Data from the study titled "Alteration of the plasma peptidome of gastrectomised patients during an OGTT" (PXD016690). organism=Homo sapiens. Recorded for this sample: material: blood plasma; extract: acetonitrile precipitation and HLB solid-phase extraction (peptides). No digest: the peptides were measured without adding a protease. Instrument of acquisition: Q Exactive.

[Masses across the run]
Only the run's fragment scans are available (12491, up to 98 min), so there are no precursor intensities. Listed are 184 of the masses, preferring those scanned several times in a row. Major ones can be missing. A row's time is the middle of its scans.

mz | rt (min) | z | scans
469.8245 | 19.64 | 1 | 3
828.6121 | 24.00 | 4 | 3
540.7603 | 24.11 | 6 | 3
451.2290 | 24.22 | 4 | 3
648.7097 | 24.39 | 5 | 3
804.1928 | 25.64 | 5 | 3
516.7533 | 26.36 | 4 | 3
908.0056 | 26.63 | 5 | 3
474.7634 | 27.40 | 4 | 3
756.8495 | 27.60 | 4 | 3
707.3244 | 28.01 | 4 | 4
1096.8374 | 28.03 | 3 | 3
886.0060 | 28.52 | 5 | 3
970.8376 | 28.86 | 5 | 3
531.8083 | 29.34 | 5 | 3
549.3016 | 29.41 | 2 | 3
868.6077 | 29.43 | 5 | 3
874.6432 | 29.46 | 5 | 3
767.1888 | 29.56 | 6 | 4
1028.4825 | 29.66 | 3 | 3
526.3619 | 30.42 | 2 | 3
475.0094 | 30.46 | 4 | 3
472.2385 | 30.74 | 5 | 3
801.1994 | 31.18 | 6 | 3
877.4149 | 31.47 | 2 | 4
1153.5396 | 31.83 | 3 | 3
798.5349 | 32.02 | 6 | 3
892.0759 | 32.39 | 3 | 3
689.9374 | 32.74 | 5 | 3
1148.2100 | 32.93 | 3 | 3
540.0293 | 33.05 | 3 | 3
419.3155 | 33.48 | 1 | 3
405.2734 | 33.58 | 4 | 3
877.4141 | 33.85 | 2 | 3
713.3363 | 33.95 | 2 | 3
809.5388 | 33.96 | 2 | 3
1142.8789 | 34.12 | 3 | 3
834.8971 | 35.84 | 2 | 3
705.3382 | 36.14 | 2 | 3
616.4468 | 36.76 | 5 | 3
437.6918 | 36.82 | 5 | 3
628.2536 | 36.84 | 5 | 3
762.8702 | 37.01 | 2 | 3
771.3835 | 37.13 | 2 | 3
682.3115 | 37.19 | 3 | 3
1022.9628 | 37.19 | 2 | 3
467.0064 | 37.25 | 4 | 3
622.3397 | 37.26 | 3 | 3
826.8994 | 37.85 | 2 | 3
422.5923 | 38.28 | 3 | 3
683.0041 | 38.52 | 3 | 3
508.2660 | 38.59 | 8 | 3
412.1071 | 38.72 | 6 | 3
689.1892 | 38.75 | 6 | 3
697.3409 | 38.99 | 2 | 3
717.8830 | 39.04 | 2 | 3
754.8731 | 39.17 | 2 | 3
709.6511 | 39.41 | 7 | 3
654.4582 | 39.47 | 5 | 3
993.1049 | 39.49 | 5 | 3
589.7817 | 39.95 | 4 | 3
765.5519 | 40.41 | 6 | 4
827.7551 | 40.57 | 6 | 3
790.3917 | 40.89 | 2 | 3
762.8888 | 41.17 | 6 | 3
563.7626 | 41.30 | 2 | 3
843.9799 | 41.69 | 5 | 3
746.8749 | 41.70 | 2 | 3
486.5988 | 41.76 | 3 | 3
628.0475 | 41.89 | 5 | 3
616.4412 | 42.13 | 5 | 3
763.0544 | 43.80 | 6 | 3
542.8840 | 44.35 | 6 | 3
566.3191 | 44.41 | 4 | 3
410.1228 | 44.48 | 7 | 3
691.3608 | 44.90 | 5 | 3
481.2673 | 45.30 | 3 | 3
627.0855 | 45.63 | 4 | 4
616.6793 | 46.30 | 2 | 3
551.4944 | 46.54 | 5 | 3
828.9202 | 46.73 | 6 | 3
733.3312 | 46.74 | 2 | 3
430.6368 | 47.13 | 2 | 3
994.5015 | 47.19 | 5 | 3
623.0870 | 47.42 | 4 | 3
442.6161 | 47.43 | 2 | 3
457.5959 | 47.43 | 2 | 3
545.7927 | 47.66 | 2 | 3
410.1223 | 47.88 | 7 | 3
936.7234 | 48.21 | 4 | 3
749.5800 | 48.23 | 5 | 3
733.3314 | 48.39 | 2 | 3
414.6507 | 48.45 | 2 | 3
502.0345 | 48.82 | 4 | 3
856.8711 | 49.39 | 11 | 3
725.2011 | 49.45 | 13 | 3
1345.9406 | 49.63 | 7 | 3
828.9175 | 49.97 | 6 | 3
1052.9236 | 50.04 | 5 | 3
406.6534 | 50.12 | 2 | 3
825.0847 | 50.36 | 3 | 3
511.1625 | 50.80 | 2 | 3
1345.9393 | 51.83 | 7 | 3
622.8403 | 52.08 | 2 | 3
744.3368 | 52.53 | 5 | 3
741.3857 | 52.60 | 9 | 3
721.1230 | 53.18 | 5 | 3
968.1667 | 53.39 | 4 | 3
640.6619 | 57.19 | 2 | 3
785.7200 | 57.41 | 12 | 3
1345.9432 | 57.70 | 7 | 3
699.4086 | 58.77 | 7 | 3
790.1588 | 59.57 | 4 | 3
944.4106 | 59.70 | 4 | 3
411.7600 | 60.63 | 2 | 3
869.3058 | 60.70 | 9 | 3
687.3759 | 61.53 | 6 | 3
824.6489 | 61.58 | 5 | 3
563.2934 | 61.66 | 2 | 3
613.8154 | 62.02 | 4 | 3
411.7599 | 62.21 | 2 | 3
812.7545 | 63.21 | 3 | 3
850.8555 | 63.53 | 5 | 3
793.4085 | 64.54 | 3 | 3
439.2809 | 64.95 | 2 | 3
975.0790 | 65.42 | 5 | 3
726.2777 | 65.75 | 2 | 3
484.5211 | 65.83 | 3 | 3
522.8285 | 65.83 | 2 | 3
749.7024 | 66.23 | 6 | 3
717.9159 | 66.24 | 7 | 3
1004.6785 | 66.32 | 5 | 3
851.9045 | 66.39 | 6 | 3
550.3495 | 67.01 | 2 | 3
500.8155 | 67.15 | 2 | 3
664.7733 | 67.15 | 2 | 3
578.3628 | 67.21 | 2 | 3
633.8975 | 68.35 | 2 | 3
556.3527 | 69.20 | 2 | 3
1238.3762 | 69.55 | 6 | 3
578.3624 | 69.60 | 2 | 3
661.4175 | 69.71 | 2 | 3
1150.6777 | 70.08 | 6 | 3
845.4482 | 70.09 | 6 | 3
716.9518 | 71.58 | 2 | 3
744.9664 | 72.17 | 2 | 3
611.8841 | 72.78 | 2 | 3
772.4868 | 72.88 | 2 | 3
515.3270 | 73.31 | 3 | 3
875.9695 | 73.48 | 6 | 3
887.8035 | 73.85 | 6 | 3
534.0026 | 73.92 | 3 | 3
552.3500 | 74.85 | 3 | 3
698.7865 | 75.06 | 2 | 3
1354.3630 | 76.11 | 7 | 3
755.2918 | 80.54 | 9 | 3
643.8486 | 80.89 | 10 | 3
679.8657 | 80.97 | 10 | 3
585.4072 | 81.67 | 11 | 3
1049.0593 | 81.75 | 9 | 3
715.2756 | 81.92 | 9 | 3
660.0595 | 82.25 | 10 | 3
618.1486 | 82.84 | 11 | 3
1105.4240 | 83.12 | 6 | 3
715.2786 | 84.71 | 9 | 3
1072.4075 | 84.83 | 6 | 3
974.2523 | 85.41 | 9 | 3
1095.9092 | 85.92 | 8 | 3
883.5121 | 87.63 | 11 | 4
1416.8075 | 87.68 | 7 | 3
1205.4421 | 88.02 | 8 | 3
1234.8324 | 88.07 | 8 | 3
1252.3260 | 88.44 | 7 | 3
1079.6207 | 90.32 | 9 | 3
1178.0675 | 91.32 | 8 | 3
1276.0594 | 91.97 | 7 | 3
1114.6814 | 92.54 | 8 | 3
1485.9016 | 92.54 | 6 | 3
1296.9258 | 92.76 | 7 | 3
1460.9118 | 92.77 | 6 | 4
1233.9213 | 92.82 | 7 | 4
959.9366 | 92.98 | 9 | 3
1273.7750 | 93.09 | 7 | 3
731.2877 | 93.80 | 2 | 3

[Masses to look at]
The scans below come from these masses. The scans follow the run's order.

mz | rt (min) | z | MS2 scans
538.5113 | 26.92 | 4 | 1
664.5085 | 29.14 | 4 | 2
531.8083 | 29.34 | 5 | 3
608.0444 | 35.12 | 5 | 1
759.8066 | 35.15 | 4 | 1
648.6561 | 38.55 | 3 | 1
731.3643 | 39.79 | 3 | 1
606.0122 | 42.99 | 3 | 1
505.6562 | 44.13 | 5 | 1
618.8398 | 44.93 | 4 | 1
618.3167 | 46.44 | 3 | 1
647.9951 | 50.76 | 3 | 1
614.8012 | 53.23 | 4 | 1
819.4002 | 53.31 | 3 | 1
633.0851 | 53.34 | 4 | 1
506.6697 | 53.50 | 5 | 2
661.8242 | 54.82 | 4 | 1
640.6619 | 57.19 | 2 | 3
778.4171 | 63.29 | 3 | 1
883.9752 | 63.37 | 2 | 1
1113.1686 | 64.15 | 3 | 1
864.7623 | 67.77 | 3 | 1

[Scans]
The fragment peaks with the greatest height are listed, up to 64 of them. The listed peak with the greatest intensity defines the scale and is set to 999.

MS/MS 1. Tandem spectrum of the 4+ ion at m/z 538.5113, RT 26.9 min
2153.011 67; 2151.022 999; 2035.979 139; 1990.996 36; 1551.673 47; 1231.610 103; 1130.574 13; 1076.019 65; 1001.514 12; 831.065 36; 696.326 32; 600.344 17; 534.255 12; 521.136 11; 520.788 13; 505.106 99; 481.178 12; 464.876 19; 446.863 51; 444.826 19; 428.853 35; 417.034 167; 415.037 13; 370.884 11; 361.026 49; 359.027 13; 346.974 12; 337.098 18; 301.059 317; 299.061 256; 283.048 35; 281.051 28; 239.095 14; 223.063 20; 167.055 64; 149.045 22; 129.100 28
Peaks accounted for:
* 2035.979 = y16
* 1231.610 = y10
* 1551.673 = y12
* 696.326 = y11++
* 600.344 = b5
* 1130.574 = y9
* 534.255 = parent-NH3++++
* 1001.514 = y8
Plausible peptides:
  DRVTKC[+57.0215]C[+57.0215]TESLVNRRPC[+57.0215]	probable, 90%

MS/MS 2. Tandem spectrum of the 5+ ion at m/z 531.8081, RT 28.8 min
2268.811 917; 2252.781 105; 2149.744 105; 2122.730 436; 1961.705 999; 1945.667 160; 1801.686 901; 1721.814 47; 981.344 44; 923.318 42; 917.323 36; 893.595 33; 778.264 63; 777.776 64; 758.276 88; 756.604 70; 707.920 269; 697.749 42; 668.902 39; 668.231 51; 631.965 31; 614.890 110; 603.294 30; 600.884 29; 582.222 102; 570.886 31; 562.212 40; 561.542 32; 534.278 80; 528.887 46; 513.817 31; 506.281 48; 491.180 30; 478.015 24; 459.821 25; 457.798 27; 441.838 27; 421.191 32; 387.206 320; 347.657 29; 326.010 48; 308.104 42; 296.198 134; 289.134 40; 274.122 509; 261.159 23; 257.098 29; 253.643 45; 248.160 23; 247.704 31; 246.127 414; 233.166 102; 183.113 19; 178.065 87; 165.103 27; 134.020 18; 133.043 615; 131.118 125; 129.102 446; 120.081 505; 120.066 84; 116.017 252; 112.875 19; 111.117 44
Peaks accounted for:
* 1961.705 = y15
* 2268.811 = y17
* 1801.686 = y14
* 133.043 = immonium C(cam)
* 274.122 = b2
* 120.081 = immonium F
* 246.127 = a2
* 387.206 = b3
* 707.920 = y16+++
* 233.166 = int. IF-CO
* 582.222 = y13+++
* 120.066 = y1
* 534.278 = b4
* 506.281 = a4
* 528.887 = y12+++
* 308.104 = int. FC[+57.0215]
* 289.134 = int. KC[+57.0215]
* 421.191 = int. C[+57.0215]IF
* 248.160 = y2
* 261.159 = int. IF
Plausible peptides:
  IC[+57.0215]IFC[+57.0215]C[+57.0215]GC[+57.0215]C[+57.0215]HRSKC[+57.0215]GMC[+57.0215]C[+57.0215]KT	probable, 90%

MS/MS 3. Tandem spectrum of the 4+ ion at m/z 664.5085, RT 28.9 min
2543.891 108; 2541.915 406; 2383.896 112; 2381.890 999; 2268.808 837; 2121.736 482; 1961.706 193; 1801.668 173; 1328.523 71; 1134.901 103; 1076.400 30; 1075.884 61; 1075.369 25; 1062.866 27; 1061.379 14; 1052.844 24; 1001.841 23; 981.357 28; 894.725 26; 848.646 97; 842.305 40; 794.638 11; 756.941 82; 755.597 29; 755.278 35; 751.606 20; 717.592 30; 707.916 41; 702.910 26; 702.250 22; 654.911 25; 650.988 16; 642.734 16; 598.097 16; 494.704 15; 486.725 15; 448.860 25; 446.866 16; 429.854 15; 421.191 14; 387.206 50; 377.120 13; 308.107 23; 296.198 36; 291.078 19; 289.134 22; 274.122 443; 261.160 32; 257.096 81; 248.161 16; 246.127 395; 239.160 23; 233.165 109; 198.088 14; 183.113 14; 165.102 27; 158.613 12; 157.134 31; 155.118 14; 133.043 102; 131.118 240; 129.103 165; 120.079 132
The same neutral mass as scan 2, at another charge and at about the same time. Shared peaks include scan 2's b2, b3, y2, y14, y15, y16+++ and y17.
Peaks accounted for:
* 2381.890 = y18
* 2268.808 = y17
* 2121.736 = y16
* 274.122 = b2
* 2541.915 = y19
* 246.127 = a2
* 1961.706 = y15
* 1801.668 = y14
* 120.079 = immonium F
* 233.165 = int. IF-CO
* 1134.901 = y17++
* 133.043 = immonium C(cam)
* 756.941 = y17+++
* 387.206 = b3
* 707.916 = y16+++
* 261.160 = int. IF
* 981.357 = y15++
* 1052.844 = y16-NH3++
* 308.107 = int. FC[+57.0215]
* 289.134 = int. KC[+57.0215]
* 248.161 = y2
* 429.854 = y10+++
* 1061.379 = y16++
* 421.191 = int. C[+57.0215]IF
* 794.638 = y18+++
Plausible peptides:
  IC[+57.0215]IFC[+57.0215]C[+57.0215]GC[+57.0215]C[+57.0215]HRSKC[+57.0215]GMC[+57.0215]C[+57.0215]KT	probable, 90%

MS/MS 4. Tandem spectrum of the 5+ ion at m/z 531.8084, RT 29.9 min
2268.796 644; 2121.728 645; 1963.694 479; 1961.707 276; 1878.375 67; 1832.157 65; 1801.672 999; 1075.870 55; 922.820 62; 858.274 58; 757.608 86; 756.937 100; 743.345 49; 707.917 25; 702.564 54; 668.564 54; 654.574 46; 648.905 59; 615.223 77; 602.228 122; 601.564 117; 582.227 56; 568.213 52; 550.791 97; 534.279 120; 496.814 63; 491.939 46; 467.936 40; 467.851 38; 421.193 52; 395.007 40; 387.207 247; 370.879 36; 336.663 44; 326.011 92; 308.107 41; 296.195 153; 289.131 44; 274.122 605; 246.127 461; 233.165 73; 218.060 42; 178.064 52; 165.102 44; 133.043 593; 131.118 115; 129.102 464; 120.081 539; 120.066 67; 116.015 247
Same neutral mass as scan 3, in a different charge state. Recurring here: that scan's b2, b3, y14, y15, y16, y16+++, y17 and y17+++.
Peaks accounted for:
* 1801.672 = y14
* 2121.728 = y16
* 2268.796 = y17
* 274.122 = b2
* 133.043 = immonium C(cam)
* 120.081 = immonium F
* 246.127 = a2
* 1961.707 = y15
* 387.207 = b3
* 534.279 = b4
* 756.937 = y17+++
* 120.066 = y1
* 582.227 = y13+++
* 568.213 = y4
* 654.574 = y15+++
* 289.131 = int. KC[+57.0215]
* 218.060 = int. C[+57.0215]G
* 308.107 = int. FC[+57.0215]
* 707.917 = y16+++
Plausible peptides:
  IC[+57.0215]IFC[+57.0215]C[+57.0215]GC[+57.0215]C[+57.0215]HRSKC[+57.0215]GMC[+57.0215]C[+57.0215]KT	probable, 90%

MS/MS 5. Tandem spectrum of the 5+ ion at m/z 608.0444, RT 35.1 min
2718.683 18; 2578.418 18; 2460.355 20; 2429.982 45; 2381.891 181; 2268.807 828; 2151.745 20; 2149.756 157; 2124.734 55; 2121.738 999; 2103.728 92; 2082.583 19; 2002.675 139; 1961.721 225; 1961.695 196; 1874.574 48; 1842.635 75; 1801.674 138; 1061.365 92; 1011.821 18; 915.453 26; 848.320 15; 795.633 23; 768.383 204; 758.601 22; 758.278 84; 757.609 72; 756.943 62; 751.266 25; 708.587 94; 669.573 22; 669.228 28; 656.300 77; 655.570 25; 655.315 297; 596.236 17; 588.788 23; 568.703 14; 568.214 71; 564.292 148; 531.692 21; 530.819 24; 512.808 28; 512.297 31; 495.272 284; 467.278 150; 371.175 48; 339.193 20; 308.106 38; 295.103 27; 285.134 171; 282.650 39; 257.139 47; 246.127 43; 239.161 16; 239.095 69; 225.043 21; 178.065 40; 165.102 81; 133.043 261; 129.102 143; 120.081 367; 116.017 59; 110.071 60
Compared with scan 4, this peptide measures about 381.18 Da heavier. Shared peaks include scan 4's y4, y14, y15, y16, y17 and y17+++. Moved by the same mass: scan 4's b3 to 768.383 (b6 here), b4 to 915.453 (b7 here).
Peaks accounted for:
* 2121.738 = y16
* 2268.807 = y17
* 120.081 = immonium F
* 495.272 = b4
* 133.043 = immonium C(cam)
* 1961.721 = y15
* 768.383 = b6
* 2381.891 = y18
* 285.134 = b2
* 467.278 = a4
* 1801.674 = y14
* 2103.728 = y16-H2O
* 1061.365 = y16++
* 568.214 = y4
* 756.943 = y17+++
* 110.071 = immonium H
* 371.175 = int. PIC[+57.0215]
* 257.139 = a2
* 308.106 = int. FC[+57.0215]
* 915.453 = b7
Plausible peptides:
  HFPIC[+57.0215]IFC[+57.0215]C[+57.0215]GC[+57.0215]C[+57.0215]HRSKC[+57.0215]GMC[+57.0215]C[+57.0215]KT	probable, 90%

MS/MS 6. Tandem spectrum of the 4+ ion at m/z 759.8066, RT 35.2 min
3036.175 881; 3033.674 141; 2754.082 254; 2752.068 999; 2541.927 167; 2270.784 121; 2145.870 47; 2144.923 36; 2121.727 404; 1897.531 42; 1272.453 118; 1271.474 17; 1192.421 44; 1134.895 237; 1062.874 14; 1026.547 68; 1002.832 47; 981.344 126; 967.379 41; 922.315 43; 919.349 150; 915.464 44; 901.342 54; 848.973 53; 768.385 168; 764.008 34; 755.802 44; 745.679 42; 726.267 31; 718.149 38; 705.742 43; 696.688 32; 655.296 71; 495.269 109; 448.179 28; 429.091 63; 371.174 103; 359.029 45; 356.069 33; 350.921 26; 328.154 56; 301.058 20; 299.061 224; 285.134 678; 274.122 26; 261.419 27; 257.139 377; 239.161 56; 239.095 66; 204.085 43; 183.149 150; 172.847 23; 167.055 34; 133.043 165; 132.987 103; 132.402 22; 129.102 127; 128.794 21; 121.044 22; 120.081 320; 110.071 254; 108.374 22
The same neutral mass as scan 5, at another charge and at about the same time. The peaks in common include that scan's b2, b4, b6, b7 and y16.
Peaks accounted for:
* 2752.068 = y21
* 3036.175 = parent
* 285.134 = b2
* 2121.727 = y16
* 257.139 = a2
* 120.081 = immonium F
* 110.071 = immonium H
* 1134.895 = y17++
* 768.385 = b6
* 2541.927 = y19
* 133.043 = immonium C(cam)
* 981.344 = y15++
* 495.269 = b4
* 371.174 = int. PIC[+57.0215]
* 655.296 = b5
* 328.154 = b5++
* 901.342 = y14++
* 915.464 = b7
* 274.122 = int. IC[+57.0215]
* 1271.474 = y19++
Plausible peptides:
  HFPIC[+57.0215]IFC[+57.0215]C[+57.0215]GC[+57.0215]C[+57.0215]HRSKC[+57.0215]GMC[+57.0215]C[+57.0215]KT	probable, 90%

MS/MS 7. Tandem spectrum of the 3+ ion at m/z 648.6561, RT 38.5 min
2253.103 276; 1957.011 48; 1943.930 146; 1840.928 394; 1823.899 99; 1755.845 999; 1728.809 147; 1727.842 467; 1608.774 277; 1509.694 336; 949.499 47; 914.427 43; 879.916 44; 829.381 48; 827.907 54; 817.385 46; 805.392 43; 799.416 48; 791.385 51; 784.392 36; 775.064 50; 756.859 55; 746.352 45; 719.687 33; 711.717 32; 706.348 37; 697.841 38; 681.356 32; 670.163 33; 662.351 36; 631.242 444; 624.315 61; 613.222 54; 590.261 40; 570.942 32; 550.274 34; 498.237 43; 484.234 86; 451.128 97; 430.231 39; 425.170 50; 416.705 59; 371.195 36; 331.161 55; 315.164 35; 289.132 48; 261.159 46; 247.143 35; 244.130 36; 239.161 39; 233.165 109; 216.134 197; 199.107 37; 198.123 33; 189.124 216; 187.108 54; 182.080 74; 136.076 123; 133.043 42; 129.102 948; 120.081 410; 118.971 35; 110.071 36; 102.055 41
Peaks accounted for:
* 1755.845 = b15
* 1727.842 = a15
* 120.081 = immonium F
* 1509.694 = b13
* 1608.774 = b14
* 189.124 = y2
* 216.134 = b2
* 1728.809 = y15
* 136.076 = immonium Y
* 233.165 = int. FL-CO
* 416.705 = b7++
* 331.161 = b3
* 289.132 = int. C[+57.0215]K
* 949.499 = y9
* 261.159 = int. FL
* 746.352 = b13-H2O++
* 498.237 = b8++
* 133.043 = immonium C(cam)
* 102.055 = immonium E
* 590.261 = b5
* 430.231 = b4
* 697.841 = b12++
* 199.107 = b2-NH3
* 244.130 = int. KD
* 315.164 = int. AKD
* 247.143 = int. VF
* 198.123 = b2-H2O
Plausible peptides:
  SKDVC[+57.0215]KNYAEAKDVFLG	confident, 99%

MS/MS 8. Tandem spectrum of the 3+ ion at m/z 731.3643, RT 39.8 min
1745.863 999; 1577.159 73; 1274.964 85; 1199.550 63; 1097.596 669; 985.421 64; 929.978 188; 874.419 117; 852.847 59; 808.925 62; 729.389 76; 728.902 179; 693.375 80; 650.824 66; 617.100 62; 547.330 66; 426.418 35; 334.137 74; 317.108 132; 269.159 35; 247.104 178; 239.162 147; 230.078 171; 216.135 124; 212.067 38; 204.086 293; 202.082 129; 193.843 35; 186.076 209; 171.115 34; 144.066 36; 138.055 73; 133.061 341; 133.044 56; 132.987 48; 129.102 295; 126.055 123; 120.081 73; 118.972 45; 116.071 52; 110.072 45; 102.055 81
Peaks accounted for:
* 1745.863 = b15
* 133.061 = y1
* 929.978 = b16++
* 728.902 = b13++
* 247.104 = y2
* 230.078 = y2-NH3
* 317.108 = y3-NH3
* 202.082 = int. SN
* 216.135 = b2
* 102.055 = immonium E
* 693.375 = b12++
* 334.137 = y3
* 120.081 = immonium F
* 547.330 = b5
* 808.925 = b14++
* 133.044 = immonium C(cam)
* 269.159 = b3-H2O
Plausible peptides:
  SKAFLLTPRNQEAC[+57.0215]ELSNN	confident, 99%

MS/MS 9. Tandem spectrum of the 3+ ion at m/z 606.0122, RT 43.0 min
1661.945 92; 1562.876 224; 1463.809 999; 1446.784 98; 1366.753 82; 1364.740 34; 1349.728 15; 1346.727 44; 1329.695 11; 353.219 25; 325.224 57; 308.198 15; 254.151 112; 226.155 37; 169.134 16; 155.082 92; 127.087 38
Peaks accounted for:
* 1463.809 = y12
* 1562.876 = y13
* 254.151 = b3
* 1446.784 = y12-NH3
* 1661.945 = y14
* 155.082 = b2
* 1366.753 = y11
* 325.224 = a4
* 127.087 = a2
* 226.155 = a3
* 353.219 = b4
* 1349.728 = y11-NH3
Plausible peptides:
  GPVVPPC[+57.0215]PGRIRHFKV	probable, 90%

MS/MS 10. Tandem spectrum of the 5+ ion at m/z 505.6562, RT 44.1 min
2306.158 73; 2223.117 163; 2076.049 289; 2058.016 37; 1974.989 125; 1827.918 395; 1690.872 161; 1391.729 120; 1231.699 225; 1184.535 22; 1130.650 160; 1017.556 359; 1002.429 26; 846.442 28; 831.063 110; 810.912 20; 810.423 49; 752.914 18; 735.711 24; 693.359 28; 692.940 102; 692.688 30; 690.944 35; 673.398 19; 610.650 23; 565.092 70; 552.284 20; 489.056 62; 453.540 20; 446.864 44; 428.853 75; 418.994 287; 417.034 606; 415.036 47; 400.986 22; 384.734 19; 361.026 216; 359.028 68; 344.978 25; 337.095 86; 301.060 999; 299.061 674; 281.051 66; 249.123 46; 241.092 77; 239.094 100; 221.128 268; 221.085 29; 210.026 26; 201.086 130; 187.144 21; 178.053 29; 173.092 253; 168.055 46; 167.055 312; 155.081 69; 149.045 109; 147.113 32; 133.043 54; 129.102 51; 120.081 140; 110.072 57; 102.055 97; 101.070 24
Peaks accounted for:
* 1827.918 = y15
* 2076.049 = y17
* 173.092 = a2
* 1231.699 = y10
* 2223.117 = y18
* 1690.872 = y14
* 1130.650 = y9
* 120.081 = immonium F
* 201.086 = b2
* 1974.989 = y16
* 1391.729 = y11
* 102.055 = immonium E
* 2306.158 = y19-H2O
* 110.072 = immonium H
* 133.043 = immonium C(cam)
* 129.102 = y1-H2O
* 810.423 = y13++
* 147.113 = y1
* 692.688 = y17+++
* 1002.429 = b9-H2O
* 101.070 = immonium Q
* 673.398 = y5
* 752.914 = y12++
Plausible peptides:
  AETFTFHADIC[+57.0215]TLSEKERQIK	confident, 99%

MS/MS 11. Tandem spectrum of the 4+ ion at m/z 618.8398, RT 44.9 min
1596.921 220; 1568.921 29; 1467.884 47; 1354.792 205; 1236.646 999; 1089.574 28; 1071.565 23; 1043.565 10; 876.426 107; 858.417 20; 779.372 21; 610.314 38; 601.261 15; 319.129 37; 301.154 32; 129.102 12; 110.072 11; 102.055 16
Peaks accounted for:
* 1596.921 = b14
* 1354.792 = b12
* 876.426 = y8
* 1467.884 = b13
* 1568.921 = a14
* 779.372 = y7
* 858.417 = y8-H2O
* 102.055 = immonium E
Plausible peptides:
  GRKYVPRAVLVDLEPGTMDSIR	possible, 60%

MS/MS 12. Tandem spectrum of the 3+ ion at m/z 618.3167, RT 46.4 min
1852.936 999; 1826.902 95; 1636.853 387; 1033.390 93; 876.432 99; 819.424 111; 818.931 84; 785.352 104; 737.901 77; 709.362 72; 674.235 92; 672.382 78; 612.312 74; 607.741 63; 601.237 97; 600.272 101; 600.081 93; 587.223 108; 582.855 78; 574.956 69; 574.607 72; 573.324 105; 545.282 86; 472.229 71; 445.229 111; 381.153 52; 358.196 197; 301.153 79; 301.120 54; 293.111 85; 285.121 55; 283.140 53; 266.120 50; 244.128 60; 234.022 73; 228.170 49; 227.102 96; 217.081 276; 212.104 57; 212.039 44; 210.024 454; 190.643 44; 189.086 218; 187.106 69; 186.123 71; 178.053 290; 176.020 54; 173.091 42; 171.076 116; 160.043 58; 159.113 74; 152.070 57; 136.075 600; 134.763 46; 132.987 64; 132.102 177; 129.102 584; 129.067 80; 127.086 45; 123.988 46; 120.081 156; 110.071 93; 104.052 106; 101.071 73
Peaks accounted for:
* 1852.936 = parent
* 136.075 = immonium Y
* 1636.853 = y14
* 217.081 = b2
* 189.086 = a2
* 358.196 = y3
* 132.102 = y1
* 445.229 = y4
* 104.052 = immonium M
* 573.324 = y5
* 818.931 = y14++
* 301.153 = int. GKD
* 612.312 = parent-H2O+++
Plausible peptides:
  TDYGKDLMEKVKSPEL	confident, 99%

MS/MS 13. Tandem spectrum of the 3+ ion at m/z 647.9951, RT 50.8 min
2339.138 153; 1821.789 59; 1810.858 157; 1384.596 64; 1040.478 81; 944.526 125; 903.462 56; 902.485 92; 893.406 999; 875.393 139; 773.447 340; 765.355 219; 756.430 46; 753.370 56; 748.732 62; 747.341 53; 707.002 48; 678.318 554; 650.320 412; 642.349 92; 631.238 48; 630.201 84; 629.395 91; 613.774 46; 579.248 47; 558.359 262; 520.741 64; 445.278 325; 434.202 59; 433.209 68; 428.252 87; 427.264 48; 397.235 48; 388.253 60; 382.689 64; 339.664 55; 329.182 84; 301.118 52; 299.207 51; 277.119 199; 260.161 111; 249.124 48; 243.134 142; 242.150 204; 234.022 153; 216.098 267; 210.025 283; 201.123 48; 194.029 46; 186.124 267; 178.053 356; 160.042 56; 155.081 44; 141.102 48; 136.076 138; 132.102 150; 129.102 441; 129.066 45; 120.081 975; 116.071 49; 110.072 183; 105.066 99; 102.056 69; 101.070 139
Peaks accounted for:
* 893.406 = b8
* 120.081 = immonium F
* 678.318 = b6
* 650.320 = a6
* 773.447 = y8
* 445.278 = y4
* 186.124 = int. GK
* 216.098 = int. SQ
* 558.359 = y5
* 765.355 = b7
* 242.150 = y2-H2O
* 277.119 = int. FE
* 1810.858 = b17
* 132.102 = y1
* 243.134 = y2-NH3
* 101.070 = immonium Q
* 875.393 = b8-H2O
* 136.076 = immonium Y
* 260.161 = y2
* 902.485 = y9
* 629.395 = y6
* 428.252 = y4-NH3
* 329.182 = int. GSAL
* 1040.478 = b9
* 102.056 = immonium E
* 520.741 = b9++
* 1384.596 = b13
* 388.253 = y3
* 339.664 = b6++
* 747.341 = b7-H2O
* 299.207 = int. LGK
* 249.124 = int. FE-CO
* 427.264 = y4-H2O
* 579.248 = b5
* 613.774 = b11++
* 756.430 = y8-NH3
Plausible peptides:
  SGRDYVSQFEGSALGKQL	confident, 99%

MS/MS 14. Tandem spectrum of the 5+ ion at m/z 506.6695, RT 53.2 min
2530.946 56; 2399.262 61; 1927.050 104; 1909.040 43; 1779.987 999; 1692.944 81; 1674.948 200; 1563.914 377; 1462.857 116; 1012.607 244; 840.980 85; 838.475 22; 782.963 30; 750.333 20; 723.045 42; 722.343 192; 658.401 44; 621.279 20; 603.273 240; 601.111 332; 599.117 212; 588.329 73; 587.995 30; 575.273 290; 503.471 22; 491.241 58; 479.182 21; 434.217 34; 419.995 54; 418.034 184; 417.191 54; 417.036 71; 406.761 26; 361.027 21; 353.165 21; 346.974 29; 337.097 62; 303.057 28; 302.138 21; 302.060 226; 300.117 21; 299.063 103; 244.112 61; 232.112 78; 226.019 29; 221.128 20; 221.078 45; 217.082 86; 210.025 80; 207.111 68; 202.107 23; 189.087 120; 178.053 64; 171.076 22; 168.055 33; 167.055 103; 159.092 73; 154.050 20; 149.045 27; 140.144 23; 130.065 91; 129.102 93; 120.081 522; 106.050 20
Peaks accounted for:
* 1779.987 = y15
* 120.081 = immonium F
* 1563.914 = y13
* 575.273 = a4
* 603.273 = b4
* 1674.948 = y14-H2O
* 722.343 = a5
* 189.087 = int. SE-CO
* 1462.857 = y12
* 1927.050 = y16
* 217.082 = int. SE
* 1692.944 = y14
* 159.092 = immonium W
* 417.191 = b3
* 221.078 = y2
* 658.401 = y11++
* 1909.040 = y16-H2O
* 838.475 = y14-NH3++
* 302.138 = b4++
* 106.050 = y1
* 750.333 = b5
Plausible peptides:
  MREWFSETFQKVKEKLKIDS	probable, 90%

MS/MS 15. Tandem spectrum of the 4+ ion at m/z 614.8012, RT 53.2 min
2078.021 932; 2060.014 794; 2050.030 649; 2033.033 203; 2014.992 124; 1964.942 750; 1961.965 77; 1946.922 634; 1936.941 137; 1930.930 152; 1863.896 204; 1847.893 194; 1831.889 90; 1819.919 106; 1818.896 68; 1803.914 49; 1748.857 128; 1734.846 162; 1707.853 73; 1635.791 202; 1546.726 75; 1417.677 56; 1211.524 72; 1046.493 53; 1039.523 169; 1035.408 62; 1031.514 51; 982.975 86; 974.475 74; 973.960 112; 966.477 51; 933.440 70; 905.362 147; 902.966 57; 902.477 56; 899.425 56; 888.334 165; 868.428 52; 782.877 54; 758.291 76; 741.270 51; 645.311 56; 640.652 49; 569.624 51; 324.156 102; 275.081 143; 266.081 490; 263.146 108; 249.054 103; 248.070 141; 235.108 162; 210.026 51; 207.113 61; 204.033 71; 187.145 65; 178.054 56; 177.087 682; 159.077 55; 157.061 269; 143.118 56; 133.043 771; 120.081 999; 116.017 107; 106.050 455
Peaks accounted for:
* 120.081 = immonium F
* 2078.021 = b17
* 2060.014 = b17-H2O
* 133.043 = immonium C(cam)
* 1964.942 = b16
* 2050.030 = a17
* 1946.922 = b16-H2O
* 266.081 = y2
* 106.050 = y1
* 1863.896 = b15
* 1635.791 = b13
* 1039.523 = y9
* 1734.846 = b14
* 275.081 = b2
* 248.070 = y2-H2O
* 1936.941 = a16
* 973.960 = b16-H2O++
* 982.975 = b16++
* 1546.726 = b12-H2O
* 974.475 = b16-NH3++
* 1417.677 = b11
* 899.425 = b7
* 782.877 = b12++
* 1046.493 = b8
Plausible peptides:
  NC[+57.0215]FAIRHFENKFAVETLIC[+57.0215]S	confident, 99%

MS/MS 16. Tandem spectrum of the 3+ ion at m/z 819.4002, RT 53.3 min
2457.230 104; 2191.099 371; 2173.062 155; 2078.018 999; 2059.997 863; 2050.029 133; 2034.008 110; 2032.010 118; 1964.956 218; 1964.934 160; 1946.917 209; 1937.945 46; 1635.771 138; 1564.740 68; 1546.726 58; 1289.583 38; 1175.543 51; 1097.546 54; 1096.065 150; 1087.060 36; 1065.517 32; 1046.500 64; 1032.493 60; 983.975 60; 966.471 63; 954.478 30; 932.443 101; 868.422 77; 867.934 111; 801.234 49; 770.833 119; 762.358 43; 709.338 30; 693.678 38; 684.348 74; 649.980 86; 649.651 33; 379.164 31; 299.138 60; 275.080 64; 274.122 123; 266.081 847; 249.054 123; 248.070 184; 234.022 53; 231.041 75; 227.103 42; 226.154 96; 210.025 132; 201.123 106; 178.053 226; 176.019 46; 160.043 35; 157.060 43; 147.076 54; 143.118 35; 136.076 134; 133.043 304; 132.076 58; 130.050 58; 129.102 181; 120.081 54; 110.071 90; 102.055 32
Same neutral mass as scan 15, in a different charge state and at about the same time. Recurring here: that scan's b2, b8, b13, b16, b17 and y2.
Peaks accounted for:
* 2078.018 = b17
* 2059.997 = b17-H2O
* 266.081 = y2
* 2191.099 = b18
* 133.043 = immonium C(cam)
* 1946.917 = b16-H2O
* 248.070 = y2-H2O
* 1964.934 = b16
* 2173.062 = b18-H2O
* 1096.065 = b18++
* 1635.771 = b13
* 2050.029 = a17
* 274.122 = int. IC[+57.0215]
* 867.934 = b14++
* 932.443 = b15++
* 110.071 = immonium H
* 1564.740 = b12
* 1046.500 = b8
* 275.080 = b2
* 1546.726 = b12-H2O
* 120.081 = immonium F
* 1175.543 = b9
* 762.358 = b6
* 1289.583 = b10
* 1087.060 = b18-H2O++
* 102.055 = immonium E
* 379.164 = y3
* 709.338 = b11++
Plausible peptides:
  NC[+57.0215]FAIRHFENKFAVETLIC[+57.0215]S	confident, 99%

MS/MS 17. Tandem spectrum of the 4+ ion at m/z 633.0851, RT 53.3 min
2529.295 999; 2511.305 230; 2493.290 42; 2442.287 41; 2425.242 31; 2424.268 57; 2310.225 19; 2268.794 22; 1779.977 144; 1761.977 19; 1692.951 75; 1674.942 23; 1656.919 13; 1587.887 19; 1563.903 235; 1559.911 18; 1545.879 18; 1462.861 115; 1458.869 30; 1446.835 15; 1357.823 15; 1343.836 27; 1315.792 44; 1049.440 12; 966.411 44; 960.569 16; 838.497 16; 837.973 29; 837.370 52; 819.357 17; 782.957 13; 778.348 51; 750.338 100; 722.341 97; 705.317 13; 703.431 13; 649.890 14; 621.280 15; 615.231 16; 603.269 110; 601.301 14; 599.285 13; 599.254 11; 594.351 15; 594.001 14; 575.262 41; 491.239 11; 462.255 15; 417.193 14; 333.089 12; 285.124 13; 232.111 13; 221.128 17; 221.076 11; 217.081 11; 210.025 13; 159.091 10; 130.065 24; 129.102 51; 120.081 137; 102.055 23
Same neutral mass as scan 14, in a different charge state and at about the same time. Shared peaks include scan 14's b3, b4, b5, y2, y12, y13, y14 and y15.
Peaks accounted for:
* 2529.295 = parent
* 1563.903 = y13
* 1779.977 = y15
* 120.081 = immonium F
* 1462.861 = y12
* 603.269 = b4
* 750.338 = b5
* 722.341 = a5
* 1692.951 = y14
* 2424.268 = b19
* 837.370 = b6
* 1315.792 = y11
* 966.411 = b7
* 837.973 = y14-H2O++
* 102.055 = immonium E
* 1674.942 = y14-H2O
* 1761.977 = y15-H2O
* 819.357 = b6-H2O
* 960.569 = y8
* 462.255 = y4
* 649.890 = y11-NH3++
* 417.193 = b3
* 594.001 = y15+++
* 703.431 = y6
* 1049.440 = b8-H2O
* 221.076 = y2
* 599.254 = b9-NH3++
* 217.081 = int. SE
* 159.091 = immonium W
Plausible peptides:
  MREWFSETFQKVKEKLKIDS	confident, 99%

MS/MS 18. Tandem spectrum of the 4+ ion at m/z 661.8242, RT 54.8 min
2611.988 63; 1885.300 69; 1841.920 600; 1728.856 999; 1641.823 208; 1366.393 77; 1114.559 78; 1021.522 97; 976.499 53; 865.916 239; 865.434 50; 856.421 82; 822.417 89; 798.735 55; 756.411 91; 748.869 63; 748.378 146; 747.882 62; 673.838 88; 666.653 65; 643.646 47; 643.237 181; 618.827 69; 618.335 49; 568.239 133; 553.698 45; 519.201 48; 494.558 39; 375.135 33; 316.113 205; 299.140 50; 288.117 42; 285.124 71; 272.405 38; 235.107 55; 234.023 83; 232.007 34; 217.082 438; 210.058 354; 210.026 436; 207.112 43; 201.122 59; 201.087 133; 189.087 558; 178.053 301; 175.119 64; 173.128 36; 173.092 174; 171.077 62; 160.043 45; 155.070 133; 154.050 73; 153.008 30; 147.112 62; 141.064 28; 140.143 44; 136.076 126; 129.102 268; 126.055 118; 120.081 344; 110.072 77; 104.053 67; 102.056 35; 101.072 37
Peaks accounted for:
* 1728.856 = y15
* 1841.920 = y16
* 189.087 = a2
* 217.082 = b2
* 120.081 = immonium F
* 129.102 = y1-H2O
* 1641.823 = y14
* 316.113 = int. AED
* 173.092 = int. AT
* 201.087 = int. EA
* 136.076 = immonium Y
* 1021.522 = y18++
* 673.838 = y12-NH3++
* 856.421 = y15-NH3++
* 1114.559 = y20++
* 110.072 = immonium H
* 104.053 = immonium M
* 147.112 = y1
* 747.882 = y13++
* 201.122 = y2-NH3
* 235.107 = int. SF
* 618.335 = y11++
* 207.112 = int. SF-CO
* 288.117 = b3
* 101.072 = immonium Q
* 102.056 = immonium E
Plausible peptides:
  SEAEDASLLSFMQGYMKHATKTAK	probable, 90%

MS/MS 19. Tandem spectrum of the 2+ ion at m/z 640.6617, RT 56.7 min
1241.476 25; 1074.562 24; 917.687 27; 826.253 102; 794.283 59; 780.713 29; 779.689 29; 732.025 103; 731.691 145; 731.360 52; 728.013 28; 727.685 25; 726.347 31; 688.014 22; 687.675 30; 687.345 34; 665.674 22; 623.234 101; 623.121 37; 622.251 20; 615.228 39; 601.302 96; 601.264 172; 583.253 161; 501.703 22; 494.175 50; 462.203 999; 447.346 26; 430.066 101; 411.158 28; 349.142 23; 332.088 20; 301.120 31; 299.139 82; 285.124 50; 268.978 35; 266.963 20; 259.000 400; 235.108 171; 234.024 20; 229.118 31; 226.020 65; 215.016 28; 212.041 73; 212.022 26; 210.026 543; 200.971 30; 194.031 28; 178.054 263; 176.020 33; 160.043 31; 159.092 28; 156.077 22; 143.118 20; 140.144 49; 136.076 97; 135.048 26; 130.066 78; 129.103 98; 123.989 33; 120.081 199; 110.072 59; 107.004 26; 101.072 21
Peaks accounted for: none made
Plausible peptides: unidentified

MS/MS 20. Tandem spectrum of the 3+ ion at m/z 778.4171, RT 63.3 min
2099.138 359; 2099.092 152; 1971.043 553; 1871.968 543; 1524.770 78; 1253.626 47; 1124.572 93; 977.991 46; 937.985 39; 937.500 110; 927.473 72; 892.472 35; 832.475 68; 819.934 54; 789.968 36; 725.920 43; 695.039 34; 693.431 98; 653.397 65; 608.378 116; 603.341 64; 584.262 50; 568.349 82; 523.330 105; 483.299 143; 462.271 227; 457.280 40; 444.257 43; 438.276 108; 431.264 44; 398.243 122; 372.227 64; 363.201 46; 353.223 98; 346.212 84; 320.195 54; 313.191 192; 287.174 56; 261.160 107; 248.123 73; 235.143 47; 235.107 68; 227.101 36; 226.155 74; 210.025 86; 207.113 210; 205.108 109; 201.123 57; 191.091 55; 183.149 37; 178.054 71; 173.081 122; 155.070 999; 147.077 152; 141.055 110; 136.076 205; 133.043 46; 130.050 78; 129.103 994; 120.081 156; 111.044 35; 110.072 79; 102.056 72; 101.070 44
Peaks accounted for:
* 1971.043 = y17
* 1871.968 = y16
* 2099.138 = y18
* 462.271 = b4
* 207.113 = a2
* 136.076 = immonium Y
* 120.081 = immonium F
* 147.077 = y1
* 1524.770 = y13
* 130.050 = y1-NH3
* 248.123 = y2
* 102.056 = immonium E
* 927.473 = y16-H2O++
* 235.107 = b2
* 832.475 = y7
* 603.341 = y5
* 1253.626 = y10
* 363.201 = b3
* 101.070 = immonium Q
* 444.257 = b4-H2O
Plausible peptides:
  SFKVSFLSALEEYTKKLNTQ	probable, 90%

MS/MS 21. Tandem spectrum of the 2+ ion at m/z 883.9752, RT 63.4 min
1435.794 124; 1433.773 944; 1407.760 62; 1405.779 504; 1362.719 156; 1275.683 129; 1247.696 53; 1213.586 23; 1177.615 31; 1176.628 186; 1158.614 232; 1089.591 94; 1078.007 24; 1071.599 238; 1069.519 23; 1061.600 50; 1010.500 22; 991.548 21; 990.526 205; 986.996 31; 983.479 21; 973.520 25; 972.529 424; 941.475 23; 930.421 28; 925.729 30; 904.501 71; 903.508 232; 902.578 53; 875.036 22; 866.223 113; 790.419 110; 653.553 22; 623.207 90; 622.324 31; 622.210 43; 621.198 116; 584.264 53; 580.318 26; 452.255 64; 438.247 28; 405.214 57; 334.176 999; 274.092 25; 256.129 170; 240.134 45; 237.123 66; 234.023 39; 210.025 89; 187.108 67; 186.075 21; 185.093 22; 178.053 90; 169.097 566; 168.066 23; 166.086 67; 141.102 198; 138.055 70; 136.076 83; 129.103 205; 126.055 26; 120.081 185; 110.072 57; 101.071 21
Peaks accounted for:
* 334.176 = y3
* 1433.773 = b15
* 169.097 = int. AP
* 1405.779 = a15
* 972.529 = b10-H2O
* 1071.599 = b11-H2O
* 1158.614 = b12-H2O
* 903.508 = b9
* 990.526 = b10
* 141.102 = int. AP-CO
* 1176.628 = b12
* 120.081 = immonium F
* 256.129 = int. SPA
* 1362.719 = b14
* 1275.683 = b13
* 790.419 = b8
* 1089.591 = b11
* 187.108 = int. SV
* 166.086 = y1
* 237.123 = y2
* 452.255 = b9++
* 405.214 = y4
* 240.134 = int. APA
* 622.324 = b6
* 438.247 = b4
* 580.318 = b12-NH3++
* 973.520 = b10-NH3
* 185.093 = b2
Plausible peptides:
  [+42.0106]-AAPRPSPAISVSVSAPAF	confident, 99%

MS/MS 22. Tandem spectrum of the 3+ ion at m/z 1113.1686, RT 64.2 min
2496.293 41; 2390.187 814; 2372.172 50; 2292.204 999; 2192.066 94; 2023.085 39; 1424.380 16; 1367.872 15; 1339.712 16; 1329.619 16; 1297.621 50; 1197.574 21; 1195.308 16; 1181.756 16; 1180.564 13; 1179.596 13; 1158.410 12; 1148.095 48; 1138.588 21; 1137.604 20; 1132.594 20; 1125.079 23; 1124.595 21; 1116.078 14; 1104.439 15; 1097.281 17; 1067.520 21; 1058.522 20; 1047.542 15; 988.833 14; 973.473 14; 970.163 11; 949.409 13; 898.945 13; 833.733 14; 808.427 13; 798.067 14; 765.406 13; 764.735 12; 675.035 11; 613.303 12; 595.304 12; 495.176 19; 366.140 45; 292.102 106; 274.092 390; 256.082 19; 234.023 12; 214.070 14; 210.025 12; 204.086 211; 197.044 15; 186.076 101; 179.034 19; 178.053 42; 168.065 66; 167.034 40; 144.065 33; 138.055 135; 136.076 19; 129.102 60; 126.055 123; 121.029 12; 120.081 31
Peaks accounted for: none made
Plausible peptides: not identified

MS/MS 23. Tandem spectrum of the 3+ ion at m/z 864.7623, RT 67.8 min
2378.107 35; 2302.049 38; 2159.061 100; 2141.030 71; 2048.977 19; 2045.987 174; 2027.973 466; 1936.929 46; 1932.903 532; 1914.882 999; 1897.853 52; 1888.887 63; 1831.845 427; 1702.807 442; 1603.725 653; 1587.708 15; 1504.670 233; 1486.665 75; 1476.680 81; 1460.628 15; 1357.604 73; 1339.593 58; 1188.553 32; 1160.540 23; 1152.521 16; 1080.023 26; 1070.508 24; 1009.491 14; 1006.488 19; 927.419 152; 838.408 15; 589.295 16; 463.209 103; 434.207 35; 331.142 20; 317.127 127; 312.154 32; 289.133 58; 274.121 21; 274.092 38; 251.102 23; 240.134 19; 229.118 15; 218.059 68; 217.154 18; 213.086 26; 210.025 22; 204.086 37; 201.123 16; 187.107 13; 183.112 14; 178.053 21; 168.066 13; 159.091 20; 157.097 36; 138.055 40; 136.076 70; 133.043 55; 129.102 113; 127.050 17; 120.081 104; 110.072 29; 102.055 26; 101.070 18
Peaks accounted for:
* 1914.882 = b16-H2O
* 1603.725 = b13
* 1932.903 = b16
* 2027.973 = b17-H2O
* 1702.807 = b14
* 1831.845 = b15
* 1504.670 = b12
* 2045.987 = b17
* 317.127 = int. C[+57.0215]GV
* 129.102 = int. GV-CO
* 120.081 = immonium F
* 2159.061 = b18
* 1476.680 = a12
* 1486.665 = b12-H2O
* 1357.604 = b11
* 2141.030 = b18-H2O
* 218.059 = int. C[+57.0215]G
* 1339.593 = b11-H2O
* 133.043 = immonium C(cam)
* 2302.049 = b19-NH3
* 157.097 = int. GV
* 434.207 = y4
* 1188.553 = b20++
* 110.072 = immonium H
* 102.055 = immonium E
* 1080.023 = b18++
* 274.121 = int. IC[+57.0215]
* 331.142 = int. IC[+57.0215]G
* 217.154 = y2
* 201.123 = int. VE-CO
* 229.118 = int. VE
Plausible peptides:
  NC[+57.0215]NAIRHFENTFVVETLIC[+57.0215]GVV	probable, 90%

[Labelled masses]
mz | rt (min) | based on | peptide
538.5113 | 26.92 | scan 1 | DRVTKC[+57.0215]C[+57.0215]TESLVNRRPC[+57.0215]
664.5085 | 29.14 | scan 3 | IC[+57.0215]IFC[+57.0215]C[+57.0215]GC[+57.0215]C[+57.0215]HRSKC[+57.0215]GMC[+57.0215]C[+57.0215]KT
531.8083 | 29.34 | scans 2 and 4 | IC[+57.0215]IFC[+57.0215]C[+57.0215]GC[+57.0215]C[+57.0215]HRSKC[+57.0215]GMC[+57.0215]C[+57.0215]KT
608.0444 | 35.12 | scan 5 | HFPIC[+57.0215]IFC[+57.0215]C[+57.0215]GC[+57.0215]C[+57.0215]HRSKC[+57.0215]GMC[+57.0215]C[+57.0215]KT
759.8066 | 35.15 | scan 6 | HFPIC[+57.0215]IFC[+57.0215]C[+57.0215]GC[+57.0215]C[+57.0215]HRSKC[+57.0215]GMC[+57.0215]C[+57.0215]KT
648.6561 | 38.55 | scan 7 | SKDVC[+57.0215]KNYAEAKDVFLG
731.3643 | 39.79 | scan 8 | SKAFLLTPRNQEAC[+57.0215]ELSNN
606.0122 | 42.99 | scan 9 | GPVVPPC[+57.0215]PGRIRHFKV
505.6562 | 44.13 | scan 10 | AETFTFHADIC[+57.0215]TLSEKERQIK
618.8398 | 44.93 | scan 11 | GRKYVPRAVLVDLEPGTMDSIR (uncertain)
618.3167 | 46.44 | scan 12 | TDYGKDLMEKVKSPEL
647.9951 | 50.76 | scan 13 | SGRDYVSQFEGSALGKQL
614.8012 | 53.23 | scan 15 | NC[+57.0215]FAIRHFENKFAVETLIC[+57.0215]S
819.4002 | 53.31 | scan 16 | NC[+57.0215]FAIRHFENKFAVETLIC[+57.0215]S
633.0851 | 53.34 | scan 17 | MREWFSETFQKVKEKLKIDS
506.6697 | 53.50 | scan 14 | MREWFSETFQKVKEKLKIDS
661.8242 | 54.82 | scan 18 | SEAEDASLLSFMQGYMKHATKTAK
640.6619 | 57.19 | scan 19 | unlabelled
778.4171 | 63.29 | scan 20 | SFKVSFLSALEEYTKKLNTQ
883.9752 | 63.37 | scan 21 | [+42.0106]-AAPRPSPAISVSVSAPAF
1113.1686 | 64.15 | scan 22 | unlabelled
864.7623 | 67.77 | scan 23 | NC[+57.0215]NAIRHFENTFVVETLIC[+57.0215]GVV